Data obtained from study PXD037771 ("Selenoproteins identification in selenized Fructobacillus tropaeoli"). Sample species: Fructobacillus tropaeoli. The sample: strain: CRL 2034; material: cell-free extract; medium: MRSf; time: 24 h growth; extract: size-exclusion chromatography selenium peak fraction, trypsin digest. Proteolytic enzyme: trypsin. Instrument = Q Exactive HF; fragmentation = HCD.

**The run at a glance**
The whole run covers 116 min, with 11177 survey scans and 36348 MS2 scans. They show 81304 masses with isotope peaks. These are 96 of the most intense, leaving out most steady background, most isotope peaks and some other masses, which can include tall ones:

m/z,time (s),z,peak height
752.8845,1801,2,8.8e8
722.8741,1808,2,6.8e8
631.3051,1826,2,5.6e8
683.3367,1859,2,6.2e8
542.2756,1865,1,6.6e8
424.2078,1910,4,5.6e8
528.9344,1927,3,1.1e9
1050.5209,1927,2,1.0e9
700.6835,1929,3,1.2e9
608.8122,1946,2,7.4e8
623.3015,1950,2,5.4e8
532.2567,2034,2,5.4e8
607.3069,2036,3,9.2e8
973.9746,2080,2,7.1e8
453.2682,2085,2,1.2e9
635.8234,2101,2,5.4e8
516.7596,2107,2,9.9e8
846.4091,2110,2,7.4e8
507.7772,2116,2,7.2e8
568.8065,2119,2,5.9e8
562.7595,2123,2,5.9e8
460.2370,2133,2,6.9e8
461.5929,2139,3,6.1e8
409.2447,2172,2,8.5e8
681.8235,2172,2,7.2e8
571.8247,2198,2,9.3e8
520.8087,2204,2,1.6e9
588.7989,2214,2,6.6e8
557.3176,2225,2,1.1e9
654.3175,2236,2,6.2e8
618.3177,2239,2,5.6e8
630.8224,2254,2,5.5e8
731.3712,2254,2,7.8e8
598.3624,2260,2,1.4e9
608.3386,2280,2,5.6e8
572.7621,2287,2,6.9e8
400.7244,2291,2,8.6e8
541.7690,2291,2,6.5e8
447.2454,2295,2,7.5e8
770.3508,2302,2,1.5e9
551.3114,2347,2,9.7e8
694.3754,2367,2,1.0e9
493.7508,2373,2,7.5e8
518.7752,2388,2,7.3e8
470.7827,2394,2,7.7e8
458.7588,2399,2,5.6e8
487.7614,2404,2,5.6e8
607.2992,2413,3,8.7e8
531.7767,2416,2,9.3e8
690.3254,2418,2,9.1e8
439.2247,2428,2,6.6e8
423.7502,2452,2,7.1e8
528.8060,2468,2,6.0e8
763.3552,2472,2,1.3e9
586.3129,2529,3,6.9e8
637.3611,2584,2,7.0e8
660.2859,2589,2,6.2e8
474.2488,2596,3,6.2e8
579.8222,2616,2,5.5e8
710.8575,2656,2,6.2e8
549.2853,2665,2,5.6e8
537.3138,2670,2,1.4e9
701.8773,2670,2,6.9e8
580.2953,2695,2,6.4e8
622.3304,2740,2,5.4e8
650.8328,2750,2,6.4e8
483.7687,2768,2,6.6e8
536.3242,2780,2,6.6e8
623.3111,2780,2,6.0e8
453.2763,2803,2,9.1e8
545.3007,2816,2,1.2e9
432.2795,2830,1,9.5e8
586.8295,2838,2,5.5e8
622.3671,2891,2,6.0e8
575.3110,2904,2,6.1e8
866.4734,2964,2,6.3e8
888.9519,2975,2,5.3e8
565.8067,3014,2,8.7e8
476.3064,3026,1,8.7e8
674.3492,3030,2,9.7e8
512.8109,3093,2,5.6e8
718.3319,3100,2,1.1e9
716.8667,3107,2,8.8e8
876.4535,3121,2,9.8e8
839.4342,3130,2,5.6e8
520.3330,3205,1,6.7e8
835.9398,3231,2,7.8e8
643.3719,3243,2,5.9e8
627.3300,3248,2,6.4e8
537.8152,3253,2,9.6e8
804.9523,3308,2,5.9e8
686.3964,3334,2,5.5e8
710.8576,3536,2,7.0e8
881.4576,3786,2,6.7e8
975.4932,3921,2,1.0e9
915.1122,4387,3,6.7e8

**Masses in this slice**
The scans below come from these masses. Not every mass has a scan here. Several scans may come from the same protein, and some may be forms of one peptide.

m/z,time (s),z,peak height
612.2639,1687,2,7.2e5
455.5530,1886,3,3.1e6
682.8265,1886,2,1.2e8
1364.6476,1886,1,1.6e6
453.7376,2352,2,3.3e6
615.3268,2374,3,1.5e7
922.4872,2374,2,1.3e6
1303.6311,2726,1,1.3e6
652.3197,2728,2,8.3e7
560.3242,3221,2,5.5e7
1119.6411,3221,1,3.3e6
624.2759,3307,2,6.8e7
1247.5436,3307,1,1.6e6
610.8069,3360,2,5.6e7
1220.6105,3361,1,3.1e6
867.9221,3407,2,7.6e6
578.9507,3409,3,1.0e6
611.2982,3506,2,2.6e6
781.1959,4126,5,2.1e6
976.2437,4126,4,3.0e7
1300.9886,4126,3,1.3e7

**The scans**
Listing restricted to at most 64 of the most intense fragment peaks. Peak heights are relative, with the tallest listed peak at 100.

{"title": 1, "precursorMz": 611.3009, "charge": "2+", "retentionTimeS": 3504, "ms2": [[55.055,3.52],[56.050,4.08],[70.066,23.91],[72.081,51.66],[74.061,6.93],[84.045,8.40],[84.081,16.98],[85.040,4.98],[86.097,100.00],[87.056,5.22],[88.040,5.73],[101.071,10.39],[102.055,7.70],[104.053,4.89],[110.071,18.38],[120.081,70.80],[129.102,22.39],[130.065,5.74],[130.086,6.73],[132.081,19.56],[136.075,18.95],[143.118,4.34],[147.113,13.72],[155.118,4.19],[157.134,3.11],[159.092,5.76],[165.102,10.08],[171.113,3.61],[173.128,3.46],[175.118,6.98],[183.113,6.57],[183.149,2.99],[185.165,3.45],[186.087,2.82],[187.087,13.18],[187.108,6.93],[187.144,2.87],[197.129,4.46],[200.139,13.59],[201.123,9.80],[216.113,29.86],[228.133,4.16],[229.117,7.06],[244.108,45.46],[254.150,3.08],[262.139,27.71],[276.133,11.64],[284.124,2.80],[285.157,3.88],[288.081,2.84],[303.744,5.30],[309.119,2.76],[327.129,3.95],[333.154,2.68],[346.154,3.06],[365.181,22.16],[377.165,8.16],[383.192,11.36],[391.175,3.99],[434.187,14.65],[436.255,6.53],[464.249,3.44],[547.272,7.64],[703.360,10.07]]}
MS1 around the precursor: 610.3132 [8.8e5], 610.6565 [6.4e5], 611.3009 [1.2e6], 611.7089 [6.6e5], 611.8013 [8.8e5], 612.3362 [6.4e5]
Marked peaks: {"147.11": "y1 +K", "262.14": "y2 +D", "377.17": "y3 +N[Deamidated]", "434.19": "y4 +G", "547.27": "y5 +L", "703.36": "y7 +GV", "244.11": "b2 +GW", "391.18": "b3 +F", "129.10": "y1-H2O", "130.09": "y1-NH3", "216.11": "a2", "143.12": "LG-CO internal", "171.11": "LG internal", "186.09": "QG internal", "276.13": "FQ internal", "285.16": "QGV internal", "288.08": "GN[Deamidated]D internal", "333.15": "FQG internal", "72.08": "imm V", "84.05": "imm Q-NH3", "84.08": "imm K-NH3", "86.10": "imm L/I", "88.04": "imm D", "101.07": "imm Q", "120.08": "imm F", "159.09": "imm W"}
Best match: GWFQGVLGN[Deamidated]DK
Confidence in the match: firm
Close rivals: none

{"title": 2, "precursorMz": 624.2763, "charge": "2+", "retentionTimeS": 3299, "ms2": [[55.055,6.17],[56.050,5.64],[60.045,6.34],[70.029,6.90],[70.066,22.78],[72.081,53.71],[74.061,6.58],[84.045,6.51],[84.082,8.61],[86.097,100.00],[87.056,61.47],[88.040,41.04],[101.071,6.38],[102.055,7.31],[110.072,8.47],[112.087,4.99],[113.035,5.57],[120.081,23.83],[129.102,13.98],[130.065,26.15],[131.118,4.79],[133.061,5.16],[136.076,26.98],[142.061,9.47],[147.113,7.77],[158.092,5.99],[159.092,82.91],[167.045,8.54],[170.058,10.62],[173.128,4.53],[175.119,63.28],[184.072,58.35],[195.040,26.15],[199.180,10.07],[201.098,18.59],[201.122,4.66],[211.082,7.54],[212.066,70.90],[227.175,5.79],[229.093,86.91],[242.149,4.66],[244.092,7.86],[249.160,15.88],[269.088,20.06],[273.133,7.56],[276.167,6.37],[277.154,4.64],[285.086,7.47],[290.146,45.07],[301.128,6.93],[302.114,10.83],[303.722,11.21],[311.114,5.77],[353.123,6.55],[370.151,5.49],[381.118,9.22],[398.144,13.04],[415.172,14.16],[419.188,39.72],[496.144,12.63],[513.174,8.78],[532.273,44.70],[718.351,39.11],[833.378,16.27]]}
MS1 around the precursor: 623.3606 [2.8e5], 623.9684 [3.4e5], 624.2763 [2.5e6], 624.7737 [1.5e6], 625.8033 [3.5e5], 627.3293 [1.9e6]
Marked peaks: {"175.12": "y1 +R", "290.15": "y2 +D", "419.19": "y3 +E", "532.27": "y4 +L", "718.35": "y5 +W", "833.38": "y6 +D", "229.09": "b2 +NN", "415.17": "b3 +W", "158.09": "y1-NH3", "211.08": "b2-H2O", "212.07": "b2-NH3", "398.14": "b3-NH3", "513.17": "b4-NH3", "87.06": "a1", "201.10": "a2", "273.13": "NW-CO internal", "301.13": "NW internal", "302.11": "WD internal", "84.05": "imm E-H2O", "86.10": "imm L/I", "88.04": "imm D", "102.06": "imm E", "112.09": "imm R-NH3", "159.09": "imm W"}
Best match: NNWDWLEDR
Confidence in the match: firm
Close rivals: none

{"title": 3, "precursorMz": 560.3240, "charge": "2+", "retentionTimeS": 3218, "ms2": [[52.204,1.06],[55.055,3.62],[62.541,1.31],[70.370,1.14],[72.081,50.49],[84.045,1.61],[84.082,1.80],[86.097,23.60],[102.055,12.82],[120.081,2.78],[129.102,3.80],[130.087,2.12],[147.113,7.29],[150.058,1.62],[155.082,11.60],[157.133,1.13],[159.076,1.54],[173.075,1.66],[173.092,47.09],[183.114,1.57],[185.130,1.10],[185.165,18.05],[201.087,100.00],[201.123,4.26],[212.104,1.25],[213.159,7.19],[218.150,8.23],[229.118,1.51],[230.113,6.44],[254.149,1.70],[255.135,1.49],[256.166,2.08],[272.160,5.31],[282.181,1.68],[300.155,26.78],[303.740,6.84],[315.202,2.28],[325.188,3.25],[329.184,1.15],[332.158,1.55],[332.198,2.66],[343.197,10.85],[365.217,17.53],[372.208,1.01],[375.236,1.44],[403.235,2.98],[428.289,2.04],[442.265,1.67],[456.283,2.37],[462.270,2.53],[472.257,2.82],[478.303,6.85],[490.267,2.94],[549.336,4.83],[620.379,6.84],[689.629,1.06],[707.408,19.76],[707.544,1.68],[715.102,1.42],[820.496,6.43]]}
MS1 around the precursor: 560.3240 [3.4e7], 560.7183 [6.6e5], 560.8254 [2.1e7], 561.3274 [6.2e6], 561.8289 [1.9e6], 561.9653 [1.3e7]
Marked peaks: {"147.11": "y1 +K", "218.15": "y2 +A", "365.22": "y3 +F", "478.30": "y4 +L", "549.34": "y5 +A", "620.38": "y6 +A", "707.41": "y7 +S", "820.50": "y8 +L", "201.09": "b2 +AE", "300.16": "b3 +V", "129.10": "y1-H2O", "130.09": "y1-NH3", "201.12": "y2-NH3", "173.09": "a2", "272.16": "a3", "157.13": "AL-CO internal", "159.08": "SA internal", "185.13": "AL internal", "185.17": "VL-CO internal", "212.10": "SAA-H2O internal", "213.16": "VL internal", "229.12": "EV internal", "230.11": "SAA internal", "256.17": "AAL internal", "332.20": "ALF internal", "343.20": "LSAA internal", "403.24": "AALF internal", "72.08": "imm V", "84.05": "imm E-H2O", "84.08": "imm K-NH3", "86.10": "imm L/I", "102.06": "imm E", "120.08": "imm F"}
Best match: AEVLSAALFAK
Confidence in the match: firm
Close rivals: none

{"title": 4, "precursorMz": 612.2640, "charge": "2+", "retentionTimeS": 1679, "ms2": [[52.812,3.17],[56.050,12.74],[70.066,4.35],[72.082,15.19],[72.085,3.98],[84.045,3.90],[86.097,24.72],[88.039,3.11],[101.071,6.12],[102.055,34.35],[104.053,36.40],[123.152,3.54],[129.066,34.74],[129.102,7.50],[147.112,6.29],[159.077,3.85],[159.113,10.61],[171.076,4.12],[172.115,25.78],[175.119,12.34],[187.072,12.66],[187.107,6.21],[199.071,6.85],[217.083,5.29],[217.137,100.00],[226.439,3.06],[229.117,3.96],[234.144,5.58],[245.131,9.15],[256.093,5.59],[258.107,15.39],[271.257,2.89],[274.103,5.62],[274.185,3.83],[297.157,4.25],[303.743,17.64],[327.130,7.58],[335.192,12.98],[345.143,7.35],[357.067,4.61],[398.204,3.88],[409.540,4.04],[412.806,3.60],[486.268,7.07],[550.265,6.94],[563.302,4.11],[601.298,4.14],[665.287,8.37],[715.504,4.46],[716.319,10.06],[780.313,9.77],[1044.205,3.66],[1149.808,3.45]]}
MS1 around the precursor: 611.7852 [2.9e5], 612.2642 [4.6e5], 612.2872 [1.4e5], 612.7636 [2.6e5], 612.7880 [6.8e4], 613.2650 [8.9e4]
Marked peaks: {"175.12": "y1 +R", "274.19": "y2 +V", "550.27": "y4 +EM[Oxidation]", "665.29": "y5 +D", "780.31": "y6 +D", "129.07": "b2 +AG", "258.11": "b3 +E", "345.14": "b4 +S", "486.27": "y4-CH4SO", "716.32": "y6-CH4SO", "327.13": "b4-H2O", "101.07": "a2", "256.09": "GES-H2O internal", "274.10": "GES internal", "72.08": "imm V", "84.05": "imm E-H2O", "88.04": "imm D", "102.06": "imm E", "104.05": "imm M"}
Best match: AGESVDDEM[Oxidation]VR
Confidence in the match: firm
Close rivals: none

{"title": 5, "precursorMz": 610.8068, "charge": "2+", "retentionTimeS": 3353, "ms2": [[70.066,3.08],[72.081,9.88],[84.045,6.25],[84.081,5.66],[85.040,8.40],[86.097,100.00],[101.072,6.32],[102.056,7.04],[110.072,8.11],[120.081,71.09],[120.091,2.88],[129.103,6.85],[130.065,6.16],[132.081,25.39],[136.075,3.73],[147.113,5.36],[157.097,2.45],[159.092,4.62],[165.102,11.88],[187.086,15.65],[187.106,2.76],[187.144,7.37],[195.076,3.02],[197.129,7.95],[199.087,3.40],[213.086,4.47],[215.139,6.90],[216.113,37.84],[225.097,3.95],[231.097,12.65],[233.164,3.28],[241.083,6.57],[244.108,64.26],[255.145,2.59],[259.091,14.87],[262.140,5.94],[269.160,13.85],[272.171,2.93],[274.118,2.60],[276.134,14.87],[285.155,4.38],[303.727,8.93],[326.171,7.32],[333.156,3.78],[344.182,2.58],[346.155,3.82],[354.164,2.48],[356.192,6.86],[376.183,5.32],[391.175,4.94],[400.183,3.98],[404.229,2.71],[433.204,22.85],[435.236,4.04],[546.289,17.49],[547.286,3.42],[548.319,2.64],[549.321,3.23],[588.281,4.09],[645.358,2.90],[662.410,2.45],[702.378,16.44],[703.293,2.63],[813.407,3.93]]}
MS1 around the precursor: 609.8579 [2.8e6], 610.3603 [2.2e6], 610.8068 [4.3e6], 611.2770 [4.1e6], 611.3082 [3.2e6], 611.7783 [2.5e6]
Against scan 1, the neutral mass is about 0.99 Da lighter. Shared peaks include that scan's b2, b3, y1 and y2. Moved by the same mass: that scan's y3 to 376.18, y4 to 433.20, y5 to 546.29, y7 to 702.38.
Marked peaks: {"147.11": "y1 +K", "262.14": "y2 +D", "376.18": "y3 +N", "433.20": "y4 +G", "546.29": "y5 +L", "645.36": "y6 +V", "702.38": "y7 +G", "244.11": "b2 +GW", "391.18": "b3 +F", "129.10": "y1-H2O", "813.41": "y8-NH3", "216.11": "a2", "157.10": "GV internal", "276.13": "FQ internal", "285.16": "QGV internal", "333.16": "FQG internal", "400.18": "LGND internal", "72.08": "imm V", "84.05": "imm Q-NH3", "84.08": "imm K-NH3", "86.10": "imm L/I", "101.07": "imm Q", "120.08": "imm F", "159.09": "imm W"}
Best match: GWFQGVLGNDK
Confidence in the match: firm
Close rivals: none

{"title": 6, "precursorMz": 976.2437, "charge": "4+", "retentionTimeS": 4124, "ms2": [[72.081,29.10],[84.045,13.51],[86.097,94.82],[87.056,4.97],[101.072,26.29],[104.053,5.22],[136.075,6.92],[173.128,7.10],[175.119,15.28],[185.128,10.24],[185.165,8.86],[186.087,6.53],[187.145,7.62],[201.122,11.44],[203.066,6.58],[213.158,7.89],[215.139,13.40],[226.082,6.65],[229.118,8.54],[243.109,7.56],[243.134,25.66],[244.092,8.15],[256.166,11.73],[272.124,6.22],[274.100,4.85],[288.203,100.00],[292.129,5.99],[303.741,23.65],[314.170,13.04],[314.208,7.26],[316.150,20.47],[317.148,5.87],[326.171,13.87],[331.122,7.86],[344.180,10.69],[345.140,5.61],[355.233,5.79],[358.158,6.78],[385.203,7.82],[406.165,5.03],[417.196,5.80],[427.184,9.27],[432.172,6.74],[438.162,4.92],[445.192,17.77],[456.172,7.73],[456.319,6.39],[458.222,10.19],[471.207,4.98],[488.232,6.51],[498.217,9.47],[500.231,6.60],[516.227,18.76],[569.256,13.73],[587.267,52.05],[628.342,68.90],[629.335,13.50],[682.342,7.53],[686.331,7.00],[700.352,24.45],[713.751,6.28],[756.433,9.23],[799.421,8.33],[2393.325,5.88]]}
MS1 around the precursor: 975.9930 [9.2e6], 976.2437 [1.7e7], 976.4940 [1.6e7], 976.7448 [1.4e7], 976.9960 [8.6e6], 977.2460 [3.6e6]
Marked peaks: {"175.12": "y1 +R", "288.20": "y2 +L", "628.34": "y5 +PQD", "756.43": "y6 +K", "203.07": "b2 +SD", "316.15": "b3 +L", "445.19": "b4 +E", "516.23": "b5 +A", "587.27": "b6 +A", "700.35": "b7 +L", "799.42": "b8 +V", "427.18": "b4-H2O", "498.22": "b5-H2O", "569.26": "b6-H2O", "682.34": "b7-H2O", "417.20": "a4", "488.23": "a5", "173.13": "VT-CO internal", "185.13": "AL internal", "185.17": "LV-CO internal", "186.09": "AN internal", "187.15": "TL-CO internal", "201.12": "VT internal", "213.16": "LV internal", "215.14": "TL internal", "229.12": "DL internal", "243.11": "NQ internal", "243.13": "LE internal", "244.09": "QD internal", "256.17": "AAL internal", "272.12": "EAA internal", "292.13": "YQ internal", "314.17": "LEA internal", "314.21": "LVT internal", "317.15": "TSQ internal", "326.17": "LET-H2O internal", "331.12": "SQD internal", "344.18": "LET internal", "355.23": "AALV internal", "358.16": "DLE internal", "432.17": "TSQD internal", "72.08": "imm V", "84.05": "imm E-H2O", "86.10": "imm L/I", "87.06": "imm N", "101.07": "imm Q", "136.08": "imm Y"}
Best match: SDLEAALVTSQDENQLETLVANYQNADVIKPQDLR as its M+1 isotope
Confidence in the match: good
Close rivals: none

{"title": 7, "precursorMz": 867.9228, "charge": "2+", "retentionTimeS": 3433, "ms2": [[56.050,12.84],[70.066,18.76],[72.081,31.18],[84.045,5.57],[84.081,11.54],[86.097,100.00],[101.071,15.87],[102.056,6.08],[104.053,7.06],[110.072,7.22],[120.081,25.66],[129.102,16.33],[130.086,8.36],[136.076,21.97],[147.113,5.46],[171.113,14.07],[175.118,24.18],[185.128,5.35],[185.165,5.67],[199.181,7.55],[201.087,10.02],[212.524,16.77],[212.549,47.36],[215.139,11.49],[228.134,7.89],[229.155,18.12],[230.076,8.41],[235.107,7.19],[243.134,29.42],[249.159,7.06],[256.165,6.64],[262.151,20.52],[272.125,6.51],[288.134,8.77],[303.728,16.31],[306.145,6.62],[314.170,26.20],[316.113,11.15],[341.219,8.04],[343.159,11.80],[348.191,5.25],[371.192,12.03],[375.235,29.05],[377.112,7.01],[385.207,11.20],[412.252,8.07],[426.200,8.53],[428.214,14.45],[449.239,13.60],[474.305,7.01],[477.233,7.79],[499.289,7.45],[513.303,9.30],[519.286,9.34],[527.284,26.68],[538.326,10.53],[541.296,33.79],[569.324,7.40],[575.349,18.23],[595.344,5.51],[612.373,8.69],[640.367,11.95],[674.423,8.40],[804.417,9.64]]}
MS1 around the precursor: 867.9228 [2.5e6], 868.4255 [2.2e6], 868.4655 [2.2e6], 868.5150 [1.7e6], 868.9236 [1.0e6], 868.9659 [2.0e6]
Marked peaks: {"175.12": "y1 +R", "262.15": "y2 +S", "375.24": "y3 +I", "474.31": "y4 +V", "575.35": "y5 +T", "674.42": "y6 +V", "171.11": "b2 +LG", "228.13": "b3 +G", "343.16": "b4 +D", "426.20": "b5-CH4SO", "230.08": "GGD internal", "377.11": "GGDM[Oxidation] internal", "72.08": "imm V", "86.10": "imm L/I", "104.05": "imm M", "120.08": "imm F", "136.08": "imm Y"}
Best match: LGGDM[Oxidation]SFSSYVTVISR
Confidence in the match: firm
Close rivals: none
Another precursor seems to contribute: LEAYLQTIGLDSSAVR (2+), giving b2 243.13, b3 314.17, b4 477.23, y5 519.29, y8 804.42

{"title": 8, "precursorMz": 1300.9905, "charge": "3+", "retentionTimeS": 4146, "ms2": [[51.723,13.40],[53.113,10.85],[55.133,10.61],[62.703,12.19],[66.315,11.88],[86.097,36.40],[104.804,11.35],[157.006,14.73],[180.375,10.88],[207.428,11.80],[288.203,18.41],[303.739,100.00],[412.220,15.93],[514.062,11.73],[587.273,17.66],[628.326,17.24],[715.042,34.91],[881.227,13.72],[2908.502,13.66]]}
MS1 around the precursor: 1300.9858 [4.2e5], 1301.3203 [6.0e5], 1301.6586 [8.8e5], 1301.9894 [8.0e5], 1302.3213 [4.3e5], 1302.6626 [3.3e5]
Marked peaks: {"288.20": "y2 +LR", "587.27": "b6", "86.10": "imm L/I"}
Best match: SDLEAALVTSQDENQLETLVANYQNADVIKPQDLR
Confidence in the match: tentative
Close rivals: none

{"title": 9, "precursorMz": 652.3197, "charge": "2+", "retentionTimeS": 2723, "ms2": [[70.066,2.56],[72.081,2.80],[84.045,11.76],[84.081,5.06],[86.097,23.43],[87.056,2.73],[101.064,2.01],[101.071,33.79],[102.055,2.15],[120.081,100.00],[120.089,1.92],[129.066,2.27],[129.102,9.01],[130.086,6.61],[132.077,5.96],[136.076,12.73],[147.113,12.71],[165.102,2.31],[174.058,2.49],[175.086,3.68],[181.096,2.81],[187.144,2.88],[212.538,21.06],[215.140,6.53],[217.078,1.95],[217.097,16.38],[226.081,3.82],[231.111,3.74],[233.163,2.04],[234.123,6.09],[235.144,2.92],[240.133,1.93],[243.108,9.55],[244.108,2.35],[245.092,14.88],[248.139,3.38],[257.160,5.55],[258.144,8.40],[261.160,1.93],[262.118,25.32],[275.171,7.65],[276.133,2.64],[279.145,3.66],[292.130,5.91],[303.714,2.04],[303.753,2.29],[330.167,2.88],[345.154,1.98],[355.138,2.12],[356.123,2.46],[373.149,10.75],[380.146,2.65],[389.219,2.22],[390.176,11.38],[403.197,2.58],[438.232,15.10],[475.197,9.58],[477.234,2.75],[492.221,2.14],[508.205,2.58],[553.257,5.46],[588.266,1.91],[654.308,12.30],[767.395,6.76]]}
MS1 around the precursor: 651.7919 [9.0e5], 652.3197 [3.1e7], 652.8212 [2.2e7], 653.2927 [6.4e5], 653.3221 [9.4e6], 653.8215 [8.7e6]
Marked peaks: {"147.11": "y1 +K", "275.17": "y2 +Q", "438.23": "y3 +Y", "553.26": "y4 +D", "654.31": "y5 +T", "767.40": "y6 +L", "262.12": "b2 +FN", "390.18": "b3 +Q", "129.10": "y1-H2O", "130.09": "y1-NH3", "257.16": "y2-H2O", "258.14": "y2-NH3", "244.11": "b2-H2O", "245.09": "b2-NH3", "373.15": "b3-NH3", "234.12": "a2", "187.14": "LT-CO internal", "215.14": "LT internal", "233.16": "FL-CO internal", "243.11": "NQ internal", "248.14": "QF-CO internal", "261.16": "FL internal", "276.13": "QF internal", "292.13": "YQ internal", "330.17": "LTD internal", "380.15": "TDY internal", "389.22": "QFL internal", "477.23": "FLTD internal", "508.21": "TDYQ internal", "84.05": "imm Q-NH3", "84.08": "imm K-NH3", "86.10": "imm L/I", "87.06": "imm N", "101.07": "imm Q", "120.08": "imm F", "136.08": "imm Y"}
Best match: FNQFLTDYQK
Confidence in the match: firm
Close rivals: none

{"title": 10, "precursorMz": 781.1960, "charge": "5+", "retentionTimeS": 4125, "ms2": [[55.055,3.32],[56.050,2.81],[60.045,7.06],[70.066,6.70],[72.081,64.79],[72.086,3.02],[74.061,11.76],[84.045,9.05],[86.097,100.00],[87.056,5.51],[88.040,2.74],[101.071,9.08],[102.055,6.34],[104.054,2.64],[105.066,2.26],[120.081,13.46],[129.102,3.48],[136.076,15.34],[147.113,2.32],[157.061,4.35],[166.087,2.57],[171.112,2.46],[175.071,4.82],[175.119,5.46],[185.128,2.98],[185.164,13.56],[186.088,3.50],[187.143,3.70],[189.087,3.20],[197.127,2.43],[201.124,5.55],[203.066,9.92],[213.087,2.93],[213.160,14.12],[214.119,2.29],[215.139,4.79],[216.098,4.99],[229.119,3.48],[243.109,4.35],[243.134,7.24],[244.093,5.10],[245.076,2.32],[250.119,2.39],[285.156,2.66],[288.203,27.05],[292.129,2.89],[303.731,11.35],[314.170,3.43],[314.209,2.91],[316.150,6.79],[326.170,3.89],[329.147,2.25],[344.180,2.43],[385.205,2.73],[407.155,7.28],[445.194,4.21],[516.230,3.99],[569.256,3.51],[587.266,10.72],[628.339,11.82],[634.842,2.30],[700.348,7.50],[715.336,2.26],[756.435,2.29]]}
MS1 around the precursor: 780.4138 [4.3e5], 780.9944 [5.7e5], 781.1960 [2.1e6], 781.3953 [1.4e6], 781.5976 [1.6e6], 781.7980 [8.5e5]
Marked peaks: {"175.12": "y1 +R", "288.20": "y2 +L", "628.34": "y5 +PQD", "756.44": "y6 +K", "203.07": "b2 +SD", "316.15": "b3 +L", "445.19": "b4 +E", "516.23": "b5 +A", "587.27": "b6 +A", "700.35": "b7 +L", "569.26": "b6-H2O", "60.05": "a1", "175.07": "a2", "171.11": "VA internal", "185.13": "AL internal", "185.16": "LV-CO internal", "186.09": "AN internal", "187.14": "TL-CO internal", "189.09": "TS internal", "197.13": "TL-H2O internal", "201.12": "VT internal", "213.16": "LV internal", "215.14": "TL internal", "216.10": "SQ internal", "229.12": "DL internal", "243.11": "NQ internal", "243.13": "LE internal", "244.09": "QD internal", "245.08": "DE internal", "285.16": "VAN internal", "292.13": "YQ internal", "314.17": "LEA internal", "314.21": "LVT internal", "326.17": "LET-H2O internal", "344.18": "LET internal", "385.21": "LEAA internal", "70.07": "imm P", "72.08": "imm V", "74.06": "imm T", "84.05": "imm E-H2O", "86.10": "imm L/I", "87.06": "imm N", "88.04": "imm D", "101.07": "imm Q", "102.06": "imm E", "136.08": "imm Y"}
Best match: SDLEAALVTSQDENQLETLVANYQNADVIKPQDLR as its M+1 isotope
Confidence in the match: good
Close rivals: none

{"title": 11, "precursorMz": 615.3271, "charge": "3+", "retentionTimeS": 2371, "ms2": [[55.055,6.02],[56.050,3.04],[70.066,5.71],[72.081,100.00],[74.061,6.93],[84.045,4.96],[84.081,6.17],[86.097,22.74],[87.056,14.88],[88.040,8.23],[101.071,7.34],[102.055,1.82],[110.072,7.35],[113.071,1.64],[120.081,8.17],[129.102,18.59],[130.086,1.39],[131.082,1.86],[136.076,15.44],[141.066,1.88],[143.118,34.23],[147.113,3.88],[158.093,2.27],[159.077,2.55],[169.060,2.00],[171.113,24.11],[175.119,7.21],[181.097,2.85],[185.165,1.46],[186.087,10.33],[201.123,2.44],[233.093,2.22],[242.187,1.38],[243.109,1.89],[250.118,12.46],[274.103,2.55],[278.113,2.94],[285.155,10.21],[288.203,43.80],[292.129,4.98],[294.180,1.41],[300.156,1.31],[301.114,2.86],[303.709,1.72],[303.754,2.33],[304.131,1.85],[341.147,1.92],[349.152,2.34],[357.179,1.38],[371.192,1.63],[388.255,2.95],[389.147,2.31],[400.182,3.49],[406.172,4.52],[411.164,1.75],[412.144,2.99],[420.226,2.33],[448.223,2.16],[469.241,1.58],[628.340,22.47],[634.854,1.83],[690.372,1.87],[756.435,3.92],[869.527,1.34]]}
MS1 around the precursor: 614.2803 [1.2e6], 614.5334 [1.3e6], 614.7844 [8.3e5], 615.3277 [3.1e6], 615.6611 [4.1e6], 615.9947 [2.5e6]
Marked peaks: {"175.12": "y1 +R", "288.20": "y2 +L", "628.34": "y5 +PQD", "756.44": "y6 +K", "869.53": "y7 +I", "634.85": "y11++", "171.11": "b2 +VA", "285.16": "b3 +N", "448.22": "b4 +Y", "158.09": "y1-NH3", "690.37": "y12-NH3++", "143.12": "a2", "420.23": "a4", "186.09": "AN internal", "242.19": "IK internal", "243.11": "QN internal", "250.12": "NY-CO internal", "278.11": "NY internal", "292.13": "YQ internal", "301.11": "NAD internal", "341.15": "PQD internal", "349.15": "ANY internal", "357.18": "QDL internal", "400.18": "NADV internal", "406.17": "NYQ internal", "469.24": "KPQD internal", "70.07": "imm P", "72.08": "imm V", "84.05": "imm Q-NH3", "84.08": "imm K-NH3", "86.10": "imm L/I", "87.06": "imm N", "88.04": "imm D", "101.07": "imm Q", "136.08": "imm Y"}
Best match: VANYQNADVIKPQDLR
Confidence in the match: firm
Close rivals: none

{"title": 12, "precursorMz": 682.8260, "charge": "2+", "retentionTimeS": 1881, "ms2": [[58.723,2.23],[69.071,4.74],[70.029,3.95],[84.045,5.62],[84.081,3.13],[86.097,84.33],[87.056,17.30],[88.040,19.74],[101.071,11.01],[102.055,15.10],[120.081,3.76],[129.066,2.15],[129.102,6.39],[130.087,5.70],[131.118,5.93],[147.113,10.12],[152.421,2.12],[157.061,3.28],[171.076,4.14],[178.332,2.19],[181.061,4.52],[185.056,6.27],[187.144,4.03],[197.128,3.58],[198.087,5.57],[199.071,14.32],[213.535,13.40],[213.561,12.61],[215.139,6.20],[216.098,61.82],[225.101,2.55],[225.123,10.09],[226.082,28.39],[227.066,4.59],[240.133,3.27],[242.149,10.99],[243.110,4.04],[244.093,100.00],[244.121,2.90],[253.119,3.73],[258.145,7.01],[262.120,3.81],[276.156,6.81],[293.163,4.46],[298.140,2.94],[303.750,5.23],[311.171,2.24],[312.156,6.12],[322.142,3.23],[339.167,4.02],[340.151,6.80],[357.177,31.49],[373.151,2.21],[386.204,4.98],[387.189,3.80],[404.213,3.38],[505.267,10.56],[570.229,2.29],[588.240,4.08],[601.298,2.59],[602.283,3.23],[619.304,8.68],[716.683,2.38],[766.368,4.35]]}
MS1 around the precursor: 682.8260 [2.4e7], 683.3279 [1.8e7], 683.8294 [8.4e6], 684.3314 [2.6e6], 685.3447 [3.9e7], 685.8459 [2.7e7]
Marked peaks: {"147.11": "y1 +K", "276.16": "y2 +E", "404.21": "y3 +Q", "505.27": "y4 +T", "619.30": "y5 +N", "766.37": "y6 +F", "244.09": "b2 +NE", "357.18": "b3 +I", "129.10": "y1-H2O", "130.09": "y1-NH3", "258.15": "y2-H2O", "386.20": "y3-H2O", "387.19": "y3-NH3", "601.30": "y5-H2O", "602.28": "y5-NH3", "226.08": "b2-H2O", "227.07": "b2-NH3", "339.17": "b3-H2O", "340.15": "b3-NH3", "87.06": "a1", "216.10": "a2", "242.15": "IQ internal", "243.11": "QN internal", "262.12": "NF internal", "84.05": "imm E-H2O", "84.08": "imm K-NH3", "86.10": "imm L/I", "101.07": "imm Q", "102.06": "imm E", "120.08": "imm F"}
Best match: NEIQNFNTQEK
Confidence in the match: firm
Close rivals: none

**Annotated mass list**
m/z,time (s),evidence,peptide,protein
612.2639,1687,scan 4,AGESVDDEM[Oxidation]VR,pepN
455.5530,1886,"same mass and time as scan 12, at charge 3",NEIQNFNTQEK,pepN
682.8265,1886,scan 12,NEIQNFNTQEK,pepN
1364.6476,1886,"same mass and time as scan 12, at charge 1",NEIQNFNTQEK,pepN
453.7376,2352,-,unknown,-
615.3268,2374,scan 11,VANYQNADVIKPQDLR,pepN
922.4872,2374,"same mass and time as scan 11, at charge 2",VANYQNADVIKPQDLR,pepN
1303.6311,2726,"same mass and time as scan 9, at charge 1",FNQFLTDYQK,pepN
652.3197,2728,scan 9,FNQFLTDYQK,pepN
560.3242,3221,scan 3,AEVLSAALFAK,pepN
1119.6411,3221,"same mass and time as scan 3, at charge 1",AEVLSAALFAK,pepN
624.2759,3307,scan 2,NNWDWLEDR,pepN
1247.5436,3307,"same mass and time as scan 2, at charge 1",NNWDWLEDR,pepN
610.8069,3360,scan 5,GWFQGVLGNDK,pepN
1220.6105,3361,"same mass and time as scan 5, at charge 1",GWFQGVLGNDK,pepN
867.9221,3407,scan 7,LGGDM[Oxidation]SFSSYVTVISR,pepN
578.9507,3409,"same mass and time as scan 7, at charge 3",LGGDM[Oxidation]SFSSYVTVISR,pepN
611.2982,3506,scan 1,GWFQGVLGN[Deamidated]DK,pepN
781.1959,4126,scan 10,SDLEAALVTSQDENQLETLVANYQNADVIKPQDLR as its M+1 isotope,pepN
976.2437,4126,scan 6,SDLEAALVTSQDENQLETLVANYQNADVIKPQDLR as its M+1 isotope,pepN
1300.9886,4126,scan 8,SDLEAALVTSQDENQLETLVANYQNADVIKPQDLR (uncertain),"pepN, if the peptide is right"

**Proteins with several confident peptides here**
- Scans 1, 2, 3, 4, 5, 6, 7, 9, 10, 11 and 12: 9 peptides of Aminopeptidase (pepN, A0A3F3H8L1). These scans cover residues 629-650, 683-703, 711-756 and 767-791 of its 850 residues. Scan 8 may belong here too.